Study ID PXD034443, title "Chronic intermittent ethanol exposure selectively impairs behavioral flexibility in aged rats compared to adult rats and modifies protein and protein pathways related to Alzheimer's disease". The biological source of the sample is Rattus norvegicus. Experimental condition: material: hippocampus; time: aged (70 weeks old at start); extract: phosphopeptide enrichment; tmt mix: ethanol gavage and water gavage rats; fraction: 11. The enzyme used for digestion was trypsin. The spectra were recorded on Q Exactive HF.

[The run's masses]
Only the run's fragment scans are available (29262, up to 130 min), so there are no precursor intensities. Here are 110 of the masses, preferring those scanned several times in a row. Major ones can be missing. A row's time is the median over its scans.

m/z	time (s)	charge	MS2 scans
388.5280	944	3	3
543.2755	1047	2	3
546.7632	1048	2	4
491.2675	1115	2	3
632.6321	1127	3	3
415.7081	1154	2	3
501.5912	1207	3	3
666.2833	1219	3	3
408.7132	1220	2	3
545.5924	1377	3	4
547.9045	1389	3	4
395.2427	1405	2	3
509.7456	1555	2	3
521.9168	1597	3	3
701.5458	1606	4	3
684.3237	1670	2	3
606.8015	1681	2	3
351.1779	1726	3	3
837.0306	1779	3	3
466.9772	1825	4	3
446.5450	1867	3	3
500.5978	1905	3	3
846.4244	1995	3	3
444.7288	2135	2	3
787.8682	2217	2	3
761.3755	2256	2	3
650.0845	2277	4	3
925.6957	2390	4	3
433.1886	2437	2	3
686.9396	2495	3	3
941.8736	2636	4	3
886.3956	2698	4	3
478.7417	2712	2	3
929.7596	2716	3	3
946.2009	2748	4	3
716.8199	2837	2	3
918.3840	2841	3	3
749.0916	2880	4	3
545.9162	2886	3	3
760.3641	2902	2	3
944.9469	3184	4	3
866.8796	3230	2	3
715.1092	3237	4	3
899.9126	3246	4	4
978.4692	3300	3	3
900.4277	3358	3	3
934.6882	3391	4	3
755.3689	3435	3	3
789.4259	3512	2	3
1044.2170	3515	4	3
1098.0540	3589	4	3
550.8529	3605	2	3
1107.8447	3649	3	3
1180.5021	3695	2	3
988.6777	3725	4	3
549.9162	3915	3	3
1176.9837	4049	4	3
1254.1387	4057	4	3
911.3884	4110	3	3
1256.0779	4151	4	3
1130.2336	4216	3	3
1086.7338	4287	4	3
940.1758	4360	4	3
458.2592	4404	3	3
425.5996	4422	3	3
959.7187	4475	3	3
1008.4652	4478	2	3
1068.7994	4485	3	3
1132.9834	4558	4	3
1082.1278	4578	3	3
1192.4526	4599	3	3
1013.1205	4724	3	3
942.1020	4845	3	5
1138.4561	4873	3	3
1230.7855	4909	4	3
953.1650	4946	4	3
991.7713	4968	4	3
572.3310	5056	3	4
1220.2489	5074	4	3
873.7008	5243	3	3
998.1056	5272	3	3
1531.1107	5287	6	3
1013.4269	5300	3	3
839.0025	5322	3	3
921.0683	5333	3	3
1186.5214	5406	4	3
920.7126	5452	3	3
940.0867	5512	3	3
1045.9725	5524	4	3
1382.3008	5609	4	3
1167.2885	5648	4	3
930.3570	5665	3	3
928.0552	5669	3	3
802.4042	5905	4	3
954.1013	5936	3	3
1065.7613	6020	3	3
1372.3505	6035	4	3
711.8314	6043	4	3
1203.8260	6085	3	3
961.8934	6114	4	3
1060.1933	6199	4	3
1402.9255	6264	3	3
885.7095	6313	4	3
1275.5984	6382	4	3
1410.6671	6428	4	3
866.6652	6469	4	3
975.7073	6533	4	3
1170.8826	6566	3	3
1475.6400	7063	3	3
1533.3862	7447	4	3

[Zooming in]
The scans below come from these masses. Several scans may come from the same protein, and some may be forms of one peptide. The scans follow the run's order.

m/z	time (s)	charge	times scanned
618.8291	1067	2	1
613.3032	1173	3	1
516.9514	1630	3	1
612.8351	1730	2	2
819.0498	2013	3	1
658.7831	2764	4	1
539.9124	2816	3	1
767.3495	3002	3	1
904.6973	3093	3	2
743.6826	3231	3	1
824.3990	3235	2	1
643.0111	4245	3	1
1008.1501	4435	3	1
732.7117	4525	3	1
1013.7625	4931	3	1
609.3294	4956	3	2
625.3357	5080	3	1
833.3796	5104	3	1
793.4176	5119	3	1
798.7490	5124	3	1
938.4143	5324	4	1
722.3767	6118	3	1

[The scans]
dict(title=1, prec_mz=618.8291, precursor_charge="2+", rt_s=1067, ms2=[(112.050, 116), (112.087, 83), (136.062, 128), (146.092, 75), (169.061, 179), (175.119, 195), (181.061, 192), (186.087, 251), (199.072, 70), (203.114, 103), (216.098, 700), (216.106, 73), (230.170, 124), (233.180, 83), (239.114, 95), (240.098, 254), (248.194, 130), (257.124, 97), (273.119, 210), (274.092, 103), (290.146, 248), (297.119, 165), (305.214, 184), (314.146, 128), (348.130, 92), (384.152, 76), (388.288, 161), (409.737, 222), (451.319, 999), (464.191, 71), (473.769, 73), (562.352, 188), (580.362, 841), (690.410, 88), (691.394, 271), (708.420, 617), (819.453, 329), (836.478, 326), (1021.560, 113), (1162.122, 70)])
Peaks accounted for: 186.087 int QG | 199.072 b2-NH3 | 216.098 b2 | 257.124 int QQ | 273.119 b3 | 305.214 intact tag | 314.146 int QGQ | 384.152 b4-NH3 | 409.737 y4-H2O++ | 451.319 y1 | 473.769 y5-H2O++ | 562.352 y2-H2O | 580.362 y2 | 690.410 y3-H2O | 691.394 y3-NH3 | 708.420 y3 | 819.453 y4-NH3 | 836.478 y4 | 1021.560 y6
Hits: {"SQGQQQEK(tmtpro)": 0.99}
From: Arf-GAP domain and FG repeat-containing protein 1 (Agfg1, Q4KLH5)

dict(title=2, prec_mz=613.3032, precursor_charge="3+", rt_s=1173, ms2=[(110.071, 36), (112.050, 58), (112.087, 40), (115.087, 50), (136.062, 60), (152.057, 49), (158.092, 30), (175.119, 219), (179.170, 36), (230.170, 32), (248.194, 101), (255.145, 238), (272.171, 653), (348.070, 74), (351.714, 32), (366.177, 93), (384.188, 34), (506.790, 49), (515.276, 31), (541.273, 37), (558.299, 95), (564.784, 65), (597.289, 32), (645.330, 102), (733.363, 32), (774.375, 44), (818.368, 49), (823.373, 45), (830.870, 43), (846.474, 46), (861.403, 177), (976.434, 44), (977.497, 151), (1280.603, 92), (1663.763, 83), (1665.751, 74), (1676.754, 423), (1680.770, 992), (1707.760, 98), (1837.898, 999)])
Peaks accounted for: 112.087 Imm-R-NH3 | 158.092 y1-NH3 | 175.119 y1 | 541.273 y5-NH3 | 558.299 y5 | 597.289 b9++ | 645.330 y6 | 774.375 y7 | 861.403 y8 | 976.434 y9 | 977.497 b7 | 1280.603 b10 | 1837.898 p
Hits: {"(tmtpro)-SAGGREDSESPGTQR": 0.90}
From: Jupiter microtubule associated homolog 1 (Jpt1, Q6AXU6)

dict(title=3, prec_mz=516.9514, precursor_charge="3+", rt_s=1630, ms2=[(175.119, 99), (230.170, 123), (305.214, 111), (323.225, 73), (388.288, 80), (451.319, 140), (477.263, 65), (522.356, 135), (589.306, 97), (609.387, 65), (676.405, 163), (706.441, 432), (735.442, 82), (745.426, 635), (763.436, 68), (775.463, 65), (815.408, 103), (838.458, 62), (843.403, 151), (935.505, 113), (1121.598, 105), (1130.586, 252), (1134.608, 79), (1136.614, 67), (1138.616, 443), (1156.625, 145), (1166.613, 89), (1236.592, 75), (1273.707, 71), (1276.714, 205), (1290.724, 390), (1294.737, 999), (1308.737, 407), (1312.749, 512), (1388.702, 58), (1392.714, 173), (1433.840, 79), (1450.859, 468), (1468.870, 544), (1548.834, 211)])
Peaks accounted for: 305.214 intact tag | 451.319 y1 | 522.356 y2 | 609.387 y3 | 676.405 b3 | 706.441 y4 | 745.426 b4-H3PO4 | 775.463 y5-H3PO4 | 815.408 a4 | 843.403 b4 | 1548.834 p
Hits: {"(tmtpro)-SQRS(ph)PSAK(tmtpro)": 0.98}
From: Transmembrane protein 74 (Tmem74, A0A8I5ZWY5)

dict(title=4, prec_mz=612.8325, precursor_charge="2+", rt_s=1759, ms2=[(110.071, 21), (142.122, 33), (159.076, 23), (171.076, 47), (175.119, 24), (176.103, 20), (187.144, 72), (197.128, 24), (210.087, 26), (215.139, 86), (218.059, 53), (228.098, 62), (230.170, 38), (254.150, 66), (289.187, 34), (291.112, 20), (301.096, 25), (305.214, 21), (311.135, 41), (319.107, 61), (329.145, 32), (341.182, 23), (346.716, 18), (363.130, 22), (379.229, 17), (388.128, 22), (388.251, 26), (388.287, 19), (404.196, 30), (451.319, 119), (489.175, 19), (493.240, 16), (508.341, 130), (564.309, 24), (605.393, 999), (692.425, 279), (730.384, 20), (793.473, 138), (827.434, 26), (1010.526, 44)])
Peaks accounted for: 159.076 int TG | 187.144 a2 | 197.128 b2-H2O | 215.139 b2 | 218.059 int GC(cam) | 254.150 b3-H2O | 301.096 int TGC(cam)-H2O | 305.214 intact tag | 319.107 int TGC(cam) | 346.716 y4++ | 451.319 y1 | 508.341 y2 | 605.393 y3 | 692.425 y4 | 793.473 y5 | 1010.526 y7
Hits: {"ITGC(cam)TSPGK(tmtpro)": 0.99}
From: T-complex protein 1 subunit delta (Cct4, Q7TPB1)

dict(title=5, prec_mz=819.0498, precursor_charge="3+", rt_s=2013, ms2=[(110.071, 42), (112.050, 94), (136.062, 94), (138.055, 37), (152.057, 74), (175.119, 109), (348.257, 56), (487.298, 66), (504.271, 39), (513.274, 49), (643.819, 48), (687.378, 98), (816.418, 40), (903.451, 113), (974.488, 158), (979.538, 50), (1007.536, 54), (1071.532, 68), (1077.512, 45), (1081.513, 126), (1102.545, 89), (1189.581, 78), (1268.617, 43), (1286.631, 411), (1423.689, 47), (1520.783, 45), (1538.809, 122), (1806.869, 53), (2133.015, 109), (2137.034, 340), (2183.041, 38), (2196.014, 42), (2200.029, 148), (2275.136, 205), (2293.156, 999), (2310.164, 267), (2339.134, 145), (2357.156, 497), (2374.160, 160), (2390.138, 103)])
Peaks accounted for: 110.071 Imm-H | 175.119 y1 | 487.298 y4 | 643.819 y12++ | 687.378 y6 | 816.418 y7 | 903.451 y8 | 974.488 y9 | 1071.532 b6-H3PO4 | 1102.545 y10 | 1189.581 y11 | 1268.617 y12-H2O | 1286.631 y12 | 1423.689 y13 | 2183.041 b17-H3PO4
Hits: {"(tmtpro)-RM(ox)S(ph)QEHPSQASEAELAQR": 0.99}
From: Lysosomal-trafficking regulator (Lyst, A0A8I6B436)

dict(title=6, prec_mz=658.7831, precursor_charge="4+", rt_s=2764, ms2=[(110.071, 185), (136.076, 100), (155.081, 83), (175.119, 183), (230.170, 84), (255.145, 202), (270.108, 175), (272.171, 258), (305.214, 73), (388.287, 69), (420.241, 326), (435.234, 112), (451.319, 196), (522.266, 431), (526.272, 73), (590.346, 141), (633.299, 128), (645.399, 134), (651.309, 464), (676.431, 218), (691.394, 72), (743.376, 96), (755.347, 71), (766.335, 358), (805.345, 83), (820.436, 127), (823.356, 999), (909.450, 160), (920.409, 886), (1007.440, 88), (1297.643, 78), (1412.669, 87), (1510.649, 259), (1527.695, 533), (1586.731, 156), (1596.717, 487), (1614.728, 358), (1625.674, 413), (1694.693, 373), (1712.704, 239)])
Peaks accounted for: 110.071 Imm-H | 136.076 Imm-Y | 155.081 int PG | 175.119 y1 | 255.145 y2-NH3 | 270.108 int PGD | 272.171 y2 | 305.214 intact tag | 420.241 b1 | 435.234 y3 | 522.266 y4 | 590.346 b3 | 633.299 y5-H2O | 651.309 y5 | 691.394 b4 | 766.335 y6 | 805.345 y7-H2O | 820.436 b5 | 823.356 y7 | 920.409 y8 | 1007.440 y9 | 1297.643 b9-H3PO4 | 1412.669 b10-H3PO4 | 1510.649 b10 | 1527.695 b11-H3PO4 | 1614.728 b12-H3PO4 | 1625.674 b11 | 1694.693 b12-H2O | 1712.704 b12
Hits: {"(tmtpro)-DLGTEHRS(ph)DDDSPGDESYPR": 0.98}
From: Lysosomal-trafficking regulator (Lyst, A0A8I6B436)

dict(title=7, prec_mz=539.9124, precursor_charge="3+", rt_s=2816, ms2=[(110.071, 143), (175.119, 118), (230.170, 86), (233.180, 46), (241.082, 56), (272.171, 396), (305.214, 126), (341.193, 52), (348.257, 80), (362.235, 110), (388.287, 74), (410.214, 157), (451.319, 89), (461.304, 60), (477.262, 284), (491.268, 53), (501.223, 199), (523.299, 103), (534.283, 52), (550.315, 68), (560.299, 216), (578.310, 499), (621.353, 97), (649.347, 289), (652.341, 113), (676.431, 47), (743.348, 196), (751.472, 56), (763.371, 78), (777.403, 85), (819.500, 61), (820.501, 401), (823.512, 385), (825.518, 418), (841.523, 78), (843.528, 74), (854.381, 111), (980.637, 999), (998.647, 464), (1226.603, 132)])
Peaks accounted for: 175.119 y1 | 272.171 y2 | 305.214 intact tag | 341.193 y3-H3PO4 | 362.235 b1 | 477.262 b2 | 501.223 y4-H3PO4 | 550.315 a3 | 560.299 b3-H2O | 578.310 b3 | 621.353 a4 | 649.347 b4 | 743.348 y6-H3PO4 | 777.403 b5
Hits: {"(tmtpro)-GDTAQEIC(cam)S(ph)PR": 0.99}
From: Nuclear pore complex protein Nup98-Nup96 (Nup98, P49793)

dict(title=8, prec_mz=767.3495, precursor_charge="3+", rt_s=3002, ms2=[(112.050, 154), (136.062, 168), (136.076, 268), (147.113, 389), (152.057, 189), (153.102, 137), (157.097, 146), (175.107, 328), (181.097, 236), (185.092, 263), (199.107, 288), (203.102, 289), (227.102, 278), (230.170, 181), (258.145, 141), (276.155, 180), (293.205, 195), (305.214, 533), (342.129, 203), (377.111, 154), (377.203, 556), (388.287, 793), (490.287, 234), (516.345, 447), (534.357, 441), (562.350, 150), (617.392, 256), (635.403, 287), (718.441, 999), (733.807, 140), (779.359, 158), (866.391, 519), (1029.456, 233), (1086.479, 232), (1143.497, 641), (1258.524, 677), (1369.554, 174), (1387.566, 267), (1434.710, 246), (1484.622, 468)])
Peaks accounted for: none made
Hits: unassigned

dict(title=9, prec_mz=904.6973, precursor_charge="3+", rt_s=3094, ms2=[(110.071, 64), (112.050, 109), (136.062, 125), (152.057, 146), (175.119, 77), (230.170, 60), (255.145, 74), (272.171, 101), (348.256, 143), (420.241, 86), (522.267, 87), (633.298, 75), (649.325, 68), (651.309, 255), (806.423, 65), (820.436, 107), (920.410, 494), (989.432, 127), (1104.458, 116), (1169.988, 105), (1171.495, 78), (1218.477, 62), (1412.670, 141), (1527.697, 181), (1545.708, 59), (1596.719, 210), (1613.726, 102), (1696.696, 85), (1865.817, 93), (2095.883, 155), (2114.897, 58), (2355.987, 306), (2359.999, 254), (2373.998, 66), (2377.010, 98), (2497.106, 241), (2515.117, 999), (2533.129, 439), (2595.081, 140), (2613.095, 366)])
Relative to scan 6, this peptide measures about 79.97 Da heavier. The peaks in common include scan 6's b1, b5, y1, y2, y4, y5 and y8.
Peaks accounted for: 110.071 Imm-H | 175.119 y1 | 255.145 y2-NH3 | 272.171 y2 | 420.241 b1 | 522.267 y4 | 633.298 y5-H2O | 649.325 b9-H3PO4++ | 651.309 y5 | 820.436 b5 | 920.410 y8 | 989.432 y9-H3PO4 | 1104.458 y10-H3PO4 | 1412.670 b10-H3PO4 | 1527.697 b11-H3PO4
Hits: {"(tmtpro)-DLGTEHRS(ph)DDDS(ph)PGDESYPR": 0.95}
From: Lysosomal-trafficking regulator (Lyst, A0A8I6B436)

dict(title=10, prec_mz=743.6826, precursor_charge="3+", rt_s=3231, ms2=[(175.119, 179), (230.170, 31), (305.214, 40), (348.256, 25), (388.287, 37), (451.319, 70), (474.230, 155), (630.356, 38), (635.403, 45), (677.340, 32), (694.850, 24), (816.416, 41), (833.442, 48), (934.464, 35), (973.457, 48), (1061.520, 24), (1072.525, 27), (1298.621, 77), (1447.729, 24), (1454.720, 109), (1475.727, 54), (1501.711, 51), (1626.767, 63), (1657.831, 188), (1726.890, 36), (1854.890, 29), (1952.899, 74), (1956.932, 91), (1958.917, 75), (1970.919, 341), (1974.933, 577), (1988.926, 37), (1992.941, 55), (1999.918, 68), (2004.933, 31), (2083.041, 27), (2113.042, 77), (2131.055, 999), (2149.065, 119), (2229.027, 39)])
Peaks accounted for: 175.119 y1 | 305.214 intact tag | 348.256 a1 | 474.230 y4 | 677.340 b4 | 694.850 b10++ | 816.416 b5-NH3 | 833.442 b5 | 973.457 y9-H3PO4 | 1072.525 y10-H3PO4 | 1298.621 y12-H3PO4 | 1447.729 a11 | 1454.720 y13-H3PO4 | 1475.727 b11 | 1626.767 y15-H3PO4 | 1657.831 b13-H3PO4 | 1956.932 b16-H3PO4 | 2229.027 p
Hits: {"(tmtpro)-AEGDRPEVTESIS(ph)PSDR": 0.98}
From: Lysosomal-trafficking regulator (Lyst, A0A8I6B436)

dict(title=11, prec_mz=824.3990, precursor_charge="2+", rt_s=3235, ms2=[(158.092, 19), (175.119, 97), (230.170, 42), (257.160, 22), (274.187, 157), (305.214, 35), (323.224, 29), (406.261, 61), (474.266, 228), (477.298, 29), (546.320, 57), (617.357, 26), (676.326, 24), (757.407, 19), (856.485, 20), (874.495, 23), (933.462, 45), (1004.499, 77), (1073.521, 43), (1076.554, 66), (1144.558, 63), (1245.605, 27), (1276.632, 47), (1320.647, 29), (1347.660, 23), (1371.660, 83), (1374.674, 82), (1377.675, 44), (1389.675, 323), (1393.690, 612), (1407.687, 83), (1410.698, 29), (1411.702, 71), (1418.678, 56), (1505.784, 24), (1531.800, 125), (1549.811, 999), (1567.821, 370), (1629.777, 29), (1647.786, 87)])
Peaks accounted for: 158.092 y1-NH3 | 175.119 y1 | 257.160 y2-NH3 | 274.187 y2 | 305.214 intact tag | 406.261 b1 | 474.266 y4 | 477.298 b2 | 546.320 b3-H3PO4 | 617.357 b4-H3PO4 | 676.326 y6 | 874.495 b7-H3PO4 | 933.462 y9 | 1004.499 y10 | 1073.521 y11-H3PO4 | 1076.554 b9-H3PO4 | 1144.558 y12-H3PO4 | 1276.632 b11-H3PO4 | 1647.786 p
Hits: {"(tmtpro)-TAS(ph)AGTVSDAEVR": 0.99}
From: Ras association (RalGDS/AF-6) and pleckstrin homology domains 1 (Raph1, A0A8I6A272)

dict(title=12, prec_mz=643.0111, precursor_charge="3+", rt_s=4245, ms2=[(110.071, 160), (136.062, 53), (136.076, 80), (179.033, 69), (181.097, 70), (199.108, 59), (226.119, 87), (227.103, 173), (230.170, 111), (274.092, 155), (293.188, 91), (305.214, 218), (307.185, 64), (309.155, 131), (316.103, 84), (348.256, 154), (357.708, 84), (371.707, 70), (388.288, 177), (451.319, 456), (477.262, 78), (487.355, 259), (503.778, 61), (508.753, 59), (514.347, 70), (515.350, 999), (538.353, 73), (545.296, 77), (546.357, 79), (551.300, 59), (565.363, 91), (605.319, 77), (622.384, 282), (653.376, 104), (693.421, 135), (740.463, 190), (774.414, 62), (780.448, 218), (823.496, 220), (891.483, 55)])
Peaks accounted for: 199.108 int PE-CO | 226.119 int PQ | 227.103 int PE | 305.214 intact tag | 451.319 y1 | 487.355 a2 | 503.778 y7++ | 515.350 b2 | 545.296 y8-H3PO4++ | 565.363 y2 | 622.384 y3 | 693.421 y4 | 740.463 b4 | 780.448 y5 | 823.496 b5-H3PO4 | 891.483 y6-H2O
Hits: {"(tmtpro)-PIPQT(ph)PESAGNK(tmtpro)": 0.99}
From: Nuclear pore complex protein Nup98-Nup96 (Nup98, P49793)

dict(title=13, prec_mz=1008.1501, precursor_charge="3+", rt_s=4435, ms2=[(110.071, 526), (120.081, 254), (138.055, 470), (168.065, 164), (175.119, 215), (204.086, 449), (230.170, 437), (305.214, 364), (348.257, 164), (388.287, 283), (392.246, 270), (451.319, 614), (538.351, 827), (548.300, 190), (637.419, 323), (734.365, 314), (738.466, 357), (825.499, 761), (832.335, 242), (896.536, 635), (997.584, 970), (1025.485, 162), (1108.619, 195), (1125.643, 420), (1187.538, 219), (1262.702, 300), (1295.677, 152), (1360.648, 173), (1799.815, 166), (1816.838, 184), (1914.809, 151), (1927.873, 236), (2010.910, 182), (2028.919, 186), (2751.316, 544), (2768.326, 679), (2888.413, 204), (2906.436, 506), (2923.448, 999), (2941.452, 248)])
Peaks accounted for: 110.071 Imm-H | 120.081 Imm-F | 305.214 intact tag | 392.246 b1 | 451.319 y1 | 538.351 y2 | 548.300 b3-H3PO4 | 637.419 y3 | 734.365 b5-H3PO4 | 738.466 y4 | 825.499 y5 | 832.335 b5 | 896.536 y6 | 997.584 y7 | 1025.485 b8-H3PO4 | 1108.619 y8-NH3 | 1125.643 y8 | 1262.702 y9 | 1799.815 b15-H3PO4 | 1927.873 b16-H3PO4 | 2028.919 b17-H3PO4
Hits: {"(tmtpro)-SSS(ph)ADFGSFSTSQSHQTASTVSK(tmtpro)": 0.55, "(tmtpro)-SS(ph)SADFGSFSTSQSHQTASTVSK(tmtpro)": 0.40}
From: Arf-GAP domain and FG repeat-containing protein 1 (Agfg1, Q4KLH5)

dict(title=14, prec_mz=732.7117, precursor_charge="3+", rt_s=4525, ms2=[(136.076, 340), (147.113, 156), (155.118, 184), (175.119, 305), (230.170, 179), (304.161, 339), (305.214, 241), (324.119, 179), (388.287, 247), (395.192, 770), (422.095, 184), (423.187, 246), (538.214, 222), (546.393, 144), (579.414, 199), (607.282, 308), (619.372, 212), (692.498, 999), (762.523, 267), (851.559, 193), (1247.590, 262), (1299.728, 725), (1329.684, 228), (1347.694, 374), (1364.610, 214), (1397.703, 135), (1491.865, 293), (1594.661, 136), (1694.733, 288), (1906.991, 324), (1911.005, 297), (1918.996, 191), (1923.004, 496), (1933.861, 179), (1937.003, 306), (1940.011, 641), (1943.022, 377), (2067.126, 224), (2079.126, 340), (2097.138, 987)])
Peaks accounted for: 175.119 y1 | 304.161 y2 | 305.214 intact tag | 607.282 y5-H3PO4 | 851.559 b2 | 1247.590 y11-H3PO4 | 1491.865 b8
Hits: {"(tmtpro)-NK(tmtpro)PSVLEDS(ph)SFER": 0.55, "(tmtpro)-NK(tmtpro)PSVLEDSS(ph)FER": 0.35}
From: Lysosomal-trafficking regulator (Lyst, A0A8I6B436)

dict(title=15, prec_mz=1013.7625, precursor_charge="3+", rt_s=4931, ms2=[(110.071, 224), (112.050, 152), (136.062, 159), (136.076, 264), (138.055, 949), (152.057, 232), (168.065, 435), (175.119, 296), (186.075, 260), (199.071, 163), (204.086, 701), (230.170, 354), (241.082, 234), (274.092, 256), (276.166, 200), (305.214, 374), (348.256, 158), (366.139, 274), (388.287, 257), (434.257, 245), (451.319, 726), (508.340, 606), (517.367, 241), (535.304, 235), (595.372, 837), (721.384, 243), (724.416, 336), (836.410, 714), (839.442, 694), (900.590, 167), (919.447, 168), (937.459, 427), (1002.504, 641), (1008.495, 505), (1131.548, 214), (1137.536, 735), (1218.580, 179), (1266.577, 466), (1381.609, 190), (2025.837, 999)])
Peaks accounted for: 136.076 Imm-Y | 305.214 intact tag | 434.257 b1 | 451.319 y1 | 508.340 y2 | 535.304 b2 | 595.372 y3 | 721.384 b3 | 724.416 y4 | 836.410 b4 | 839.442 y5 | 919.447 b5-H2O | 937.459 b5 | 1002.504 y6 | 1008.495 b6 | 1131.548 y7 | 1137.536 b7 | 1218.580 y8 | 1266.577 b8 | 1381.609 b9
Hits: {"(tmtpro)-ETWDTAEEDS(ph)GTDSEYDESGK(tmtpro)": 0.50, "(tmtpro)-ETWDTAEEDSGT(ph)DSEYDESGK(tmtpro)": 0.45, "(tmtpro)-ETWDTAEEDSGTDS(ph)EYDESGK(tmtpro)": 0.05}
From: Ubiquitin carboxyl-terminal hydrolase 47 (Usp47, A0A8I6A571)

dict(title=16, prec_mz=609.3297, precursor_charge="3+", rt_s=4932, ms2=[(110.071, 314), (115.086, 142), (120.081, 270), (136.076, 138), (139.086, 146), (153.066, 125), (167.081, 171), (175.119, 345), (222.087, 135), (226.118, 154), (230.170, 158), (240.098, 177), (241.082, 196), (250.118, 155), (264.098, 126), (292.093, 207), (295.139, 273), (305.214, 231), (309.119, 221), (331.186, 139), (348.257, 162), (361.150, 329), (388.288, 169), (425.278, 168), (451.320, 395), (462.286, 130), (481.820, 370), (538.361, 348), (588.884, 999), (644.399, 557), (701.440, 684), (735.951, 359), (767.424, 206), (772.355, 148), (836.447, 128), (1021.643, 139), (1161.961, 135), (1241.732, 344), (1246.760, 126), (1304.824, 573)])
Peaks accounted for: none made
Hits: no reliable match

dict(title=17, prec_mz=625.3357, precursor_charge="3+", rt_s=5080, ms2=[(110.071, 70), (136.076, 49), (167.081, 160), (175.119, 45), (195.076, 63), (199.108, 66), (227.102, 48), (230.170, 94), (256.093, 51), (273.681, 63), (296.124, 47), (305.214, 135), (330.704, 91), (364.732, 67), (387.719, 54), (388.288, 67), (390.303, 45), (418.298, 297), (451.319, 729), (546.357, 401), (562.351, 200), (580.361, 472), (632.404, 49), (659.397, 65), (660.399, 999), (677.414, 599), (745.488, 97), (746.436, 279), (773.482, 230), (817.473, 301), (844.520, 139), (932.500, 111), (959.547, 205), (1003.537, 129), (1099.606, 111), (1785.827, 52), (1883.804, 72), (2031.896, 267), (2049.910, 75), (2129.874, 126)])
Peaks accounted for: 199.108 int PE-CO | 227.102 int PE | 305.214 intact tag | 390.303 a1 | 418.298 b1 | 451.319 y1 | 546.357 b2 | 562.351 y2-H2O | 580.361 y2 | 632.404 a3 | 659.397 y3-H2O | 660.399 b3 | 677.414 y3 | 745.488 a4 | 746.436 y4-H3PO4 | 773.482 b4 | 817.473 y5-H3PO4 | 844.520 b5 | 932.500 y6-H3PO4 | 959.547 b6 | 1003.537 y7-H3PO4 | 1099.606 b8-H3PO4
Hits: {"(tmtpro)-LQNIADAS(ph)PEK(tmtpro)": 0.99}
From: Lysosomal-trafficking regulator (Lyst, A0A8I6B436)

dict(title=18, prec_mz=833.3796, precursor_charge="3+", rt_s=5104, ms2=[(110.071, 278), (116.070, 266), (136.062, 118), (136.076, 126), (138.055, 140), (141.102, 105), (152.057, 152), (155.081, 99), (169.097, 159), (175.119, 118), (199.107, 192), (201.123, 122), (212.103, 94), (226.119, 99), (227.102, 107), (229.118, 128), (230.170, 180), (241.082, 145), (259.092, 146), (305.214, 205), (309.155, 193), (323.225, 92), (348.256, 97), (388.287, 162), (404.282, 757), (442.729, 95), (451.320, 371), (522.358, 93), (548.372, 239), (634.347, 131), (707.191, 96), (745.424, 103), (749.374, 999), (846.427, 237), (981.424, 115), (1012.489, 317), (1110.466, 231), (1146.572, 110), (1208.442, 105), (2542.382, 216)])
Peaks accounted for: 116.070 y1 | 199.107 y2-H3PO4 | 226.119 int PAG | 305.214 intact tag | 634.347 b4 | 749.374 b5 | 846.427 b6 | 1146.572 b10
Hits: {"(tmtpro)-GSGQDPAGTAPETLEQTEGAT(ph)P": 0.70, "(tmtpro)-GSGQDPAGTAPETLEQT(ph)EGATP": 0.10, "(tmtpro)-GSGQDPAGTAPET(ph)LEQTEGATP": 0.10}
From: Phosphodiesterase (Pde7b, A0A8I6AIQ8)

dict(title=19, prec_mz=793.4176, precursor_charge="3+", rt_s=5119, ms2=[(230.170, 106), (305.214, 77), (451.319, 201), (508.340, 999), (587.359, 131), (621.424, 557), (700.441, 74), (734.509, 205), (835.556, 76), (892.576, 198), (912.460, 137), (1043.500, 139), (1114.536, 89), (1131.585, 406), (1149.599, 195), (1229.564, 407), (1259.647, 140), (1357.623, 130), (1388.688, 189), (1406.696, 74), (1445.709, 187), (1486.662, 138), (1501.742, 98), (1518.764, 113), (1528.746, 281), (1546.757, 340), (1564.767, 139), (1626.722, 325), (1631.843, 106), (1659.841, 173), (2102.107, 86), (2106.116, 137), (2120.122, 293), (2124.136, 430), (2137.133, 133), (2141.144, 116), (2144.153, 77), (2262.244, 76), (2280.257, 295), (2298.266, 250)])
Peaks accounted for: 305.214 intact tag | 451.319 y1 | 508.340 y2 | 587.359 b3-H3PO4 | 621.424 y3 | 700.441 b4-H3PO4 | 734.509 y4 | 835.556 y5 | 892.576 y6 | 912.460 b5 | 1043.500 b6 | 1114.536 b7 | 1131.585 b8-H3PO4 | 1229.564 b8 | 1259.647 b9-H3PO4 | 1357.623 b9 | 1388.688 b10-H3PO4 | 1445.709 b11-H3PO4 | 1486.662 b10 | 1546.757 b12-H3PO4 | 1626.722 b12-H2O | 1659.841 b13-H3PO4
Hits: {"(tmtpro)-GRS(ph)LNMADQEGTLIGK(tmtpro)": 0.99}
From: Splicing factor, arginine/serine-rich 14 (Predicted) (Sugp2, A6KA71)

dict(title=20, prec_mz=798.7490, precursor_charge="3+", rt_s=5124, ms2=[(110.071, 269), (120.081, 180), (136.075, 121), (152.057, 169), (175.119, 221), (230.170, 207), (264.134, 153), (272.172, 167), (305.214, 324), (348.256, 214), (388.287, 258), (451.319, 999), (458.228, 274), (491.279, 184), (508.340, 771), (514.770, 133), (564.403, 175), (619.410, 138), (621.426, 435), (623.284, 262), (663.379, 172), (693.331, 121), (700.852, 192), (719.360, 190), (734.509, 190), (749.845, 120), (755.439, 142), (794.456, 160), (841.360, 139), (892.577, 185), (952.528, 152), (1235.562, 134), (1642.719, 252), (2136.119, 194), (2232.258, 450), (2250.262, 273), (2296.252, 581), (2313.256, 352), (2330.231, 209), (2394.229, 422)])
Compared with scan 19, the neutral mass is about 15.99 Da heavier. The peaks in common include that scan's y1, y2, y3, y4 and y6.
Peaks accounted for: 305.214 intact tag | 451.319 y1 | 508.340 y2 | 621.426 y3 | 623.284 b8++ | 734.509 y4 | 892.577 y6 | 1642.719 b12-H2O | 2394.229 p
Hits: {"(tmtpro)-GRS(ph)LNM(ox)ADQEGTLIGK(tmtpro)": 0.90}
From: Splicing factor, arginine/serine-rich 14 (Predicted) (Sugp2, A6KA71)

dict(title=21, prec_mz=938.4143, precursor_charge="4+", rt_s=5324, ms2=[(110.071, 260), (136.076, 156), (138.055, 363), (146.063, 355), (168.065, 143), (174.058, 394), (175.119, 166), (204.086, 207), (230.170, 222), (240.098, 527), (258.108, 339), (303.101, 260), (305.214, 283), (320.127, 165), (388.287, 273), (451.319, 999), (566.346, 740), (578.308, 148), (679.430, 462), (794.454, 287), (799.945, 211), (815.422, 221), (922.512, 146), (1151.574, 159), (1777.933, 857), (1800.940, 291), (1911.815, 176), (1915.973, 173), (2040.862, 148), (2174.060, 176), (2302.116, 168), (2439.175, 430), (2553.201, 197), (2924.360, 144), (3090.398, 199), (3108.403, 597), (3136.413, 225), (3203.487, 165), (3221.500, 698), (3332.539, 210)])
Peaks accounted for: 110.071 Imm-H | 146.063 a1 | 174.058 b1 | 240.098 int EQ-H2O | 258.108 int EQ | 303.101 b2 | 305.214 intact tag | 451.319 y1 | 566.346 y2 | 679.430 y3 | 794.454 y4 | 799.945 y8++ | 922.512 y5 | 1800.940 y10 | 1915.973 y11 | 2174.060 y13 | 2302.116 y15 | 2439.175 y16
Hits: {"(ac)-MEQLS(ph)DEEIDHGAEEDSDK(tmtpro)EDQDLDK(tmtpro)": 0.95}
From: Ras association (RalGDS/AF-6) and pleckstrin homology domains 1 (Raph1, A0A8I6A272)

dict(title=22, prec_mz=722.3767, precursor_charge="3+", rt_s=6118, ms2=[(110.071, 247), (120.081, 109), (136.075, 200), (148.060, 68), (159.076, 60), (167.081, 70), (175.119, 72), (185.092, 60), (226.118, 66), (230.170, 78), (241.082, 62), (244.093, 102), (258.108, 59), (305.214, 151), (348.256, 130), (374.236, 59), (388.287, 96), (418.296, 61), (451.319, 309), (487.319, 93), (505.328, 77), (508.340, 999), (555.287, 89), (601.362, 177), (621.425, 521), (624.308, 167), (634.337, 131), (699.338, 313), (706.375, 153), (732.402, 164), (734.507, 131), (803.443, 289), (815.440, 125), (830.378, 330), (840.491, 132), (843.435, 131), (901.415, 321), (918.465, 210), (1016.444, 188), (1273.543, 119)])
Compared with scan 19, this peptide measures about 213.12 Da lighter. Recurring here: that scan's y1, y2, y3 and y4. Shifted by that mass: scan 19's b5 to 699.338 (b3 here), b6 to 830.378 (b4 here), b7 to 901.415 (b5 here), b8 to 1016.444 (b6 here), b10 to 1273.543 (b8 here).
Peaks accounted for: 159.076 int GT | 244.093 int DQ | 258.108 int QE | 305.214 intact tag | 451.319 y1 | 487.319 b2-H3PO4 | 508.340 y2 | 601.362 b3-H3PO4 | 621.425 y3 | 699.338 b3 | 732.402 b4-H3PO4 | 734.507 y4 | 803.443 b5-H3PO4 | 830.378 b4 | 901.415 b5 | 918.465 b6-H3PO4 | 1016.444 b6 | 1273.543 b8
Hits: {"(tmtpro)-S(ph)LNMADQEGTLIGK(tmtpro)": 0.99}
From: Splicing factor, arginine/serine-rich 14 (Predicted) (Sugp2, A6KA71)

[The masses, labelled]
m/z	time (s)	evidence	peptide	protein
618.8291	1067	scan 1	SQGQQQEK(tmtpro)	Agfg1
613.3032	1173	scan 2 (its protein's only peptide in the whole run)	(tmtpro)-SAGGREDSESPGTQR	Jpt1 (rests on one peptide)
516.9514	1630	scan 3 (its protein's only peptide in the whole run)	(tmtpro)-SQRS(ph)PSAK(tmtpro)	Tmem74 (rests on one peptide)
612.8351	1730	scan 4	ITGC(cam)TSPGK(tmtpro)	Cct4
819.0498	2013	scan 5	(tmtpro)-RM(ox)S(ph)QEHPSQASEAELAQR	Lyst
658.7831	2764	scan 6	(tmtpro)-DLGTEHRS(ph)DDDSPGDESYPR	Lyst
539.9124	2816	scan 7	(tmtpro)-GDTAQEIC(cam)S(ph)PR	Nup98
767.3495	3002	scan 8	unknown	-
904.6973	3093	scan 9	(tmtpro)-DLGTEHRS(ph)DDDS(ph)PGDESYPR	Lyst
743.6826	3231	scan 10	(tmtpro)-AEGDRPEVTESIS(ph)PSDR	Lyst
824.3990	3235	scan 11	(tmtpro)-TAS(ph)AGTVSDAEVR	Raph1
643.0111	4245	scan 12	(tmtpro)-PIPQT(ph)PESAGNK(tmtpro)	Nup98
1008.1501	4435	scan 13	(tmtpro)-SSS(ph)ADFGSFSTSQSHQTASTVSK(tmtpro) (site uncertain)	Agfg1
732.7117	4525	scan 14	(tmtpro)-NK(tmtpro)PSVLEDS(ph)SFER (site uncertain)	Lyst
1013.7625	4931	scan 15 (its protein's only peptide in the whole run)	(tmtpro)-ETWDTAEEDS(ph)GTDSEYDESGK(tmtpro) (site uncertain)	Usp47 (rests on one peptide)
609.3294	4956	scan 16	unknown	-
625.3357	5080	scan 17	(tmtpro)-LQNIADAS(ph)PEK(tmtpro)	Lyst
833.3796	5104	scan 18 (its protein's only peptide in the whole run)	(tmtpro)-GSGQDPAGTAPETLEQTEGAT(ph)P (site uncertain)	Pde7b (rests on one peptide)
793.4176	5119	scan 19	(tmtpro)-GRS(ph)LNMADQEGTLIGK(tmtpro)	Sugp2
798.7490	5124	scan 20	(tmtpro)-GRS(ph)LNM(ox)ADQEGTLIGK(tmtpro)	Sugp2
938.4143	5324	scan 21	(ac)-MEQLS(ph)DEEIDHGAEEDSDK(tmtpro)EDQDLDK(tmtpro)	Raph1
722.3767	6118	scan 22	(tmtpro)-S(ph)LNMADQEGTLIGK(tmtpro)	Sugp2

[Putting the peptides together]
- Scans 1 and 13: 2 peptides of Arf-GAP domain and FG repeat-containing protein 1 (Agfg1, Q4KLH5). These scans cover residues 187-194 and 291-313 of its 561 residues.
- Scans 5, 6, 9, 10, 14 and 17: 5 peptides of Lysosomal-trafficking regulator (Lyst, A0A8I6B436). These scans cover residues 1492-1521, 2123-2133, 2193-2212 and 2664-2681 of its 3840 residues.
- Scans 7 and 12: 2 peptides of Nuclear pore complex protein Nup98-Nup96 (Nup98, P49793). These scans cover residues 666-677 and 1019-1029 of its 1816 residues.
- Scans 11 and 21: 2 peptides of Ras association (RalGDS/AF-6) and pleckstrin homology domains 1 (Raph1, A0A8I6A272). These scans cover residues 1-26 and 190-202 of its 1318 residues.
- Scans 19, 20 and 22: 2 peptides of Splicing factor, arginine/serine-rich 14 (Predicted) (Sugp2, A6KA71). These scans cover residues 204-219 of its 1068 residues.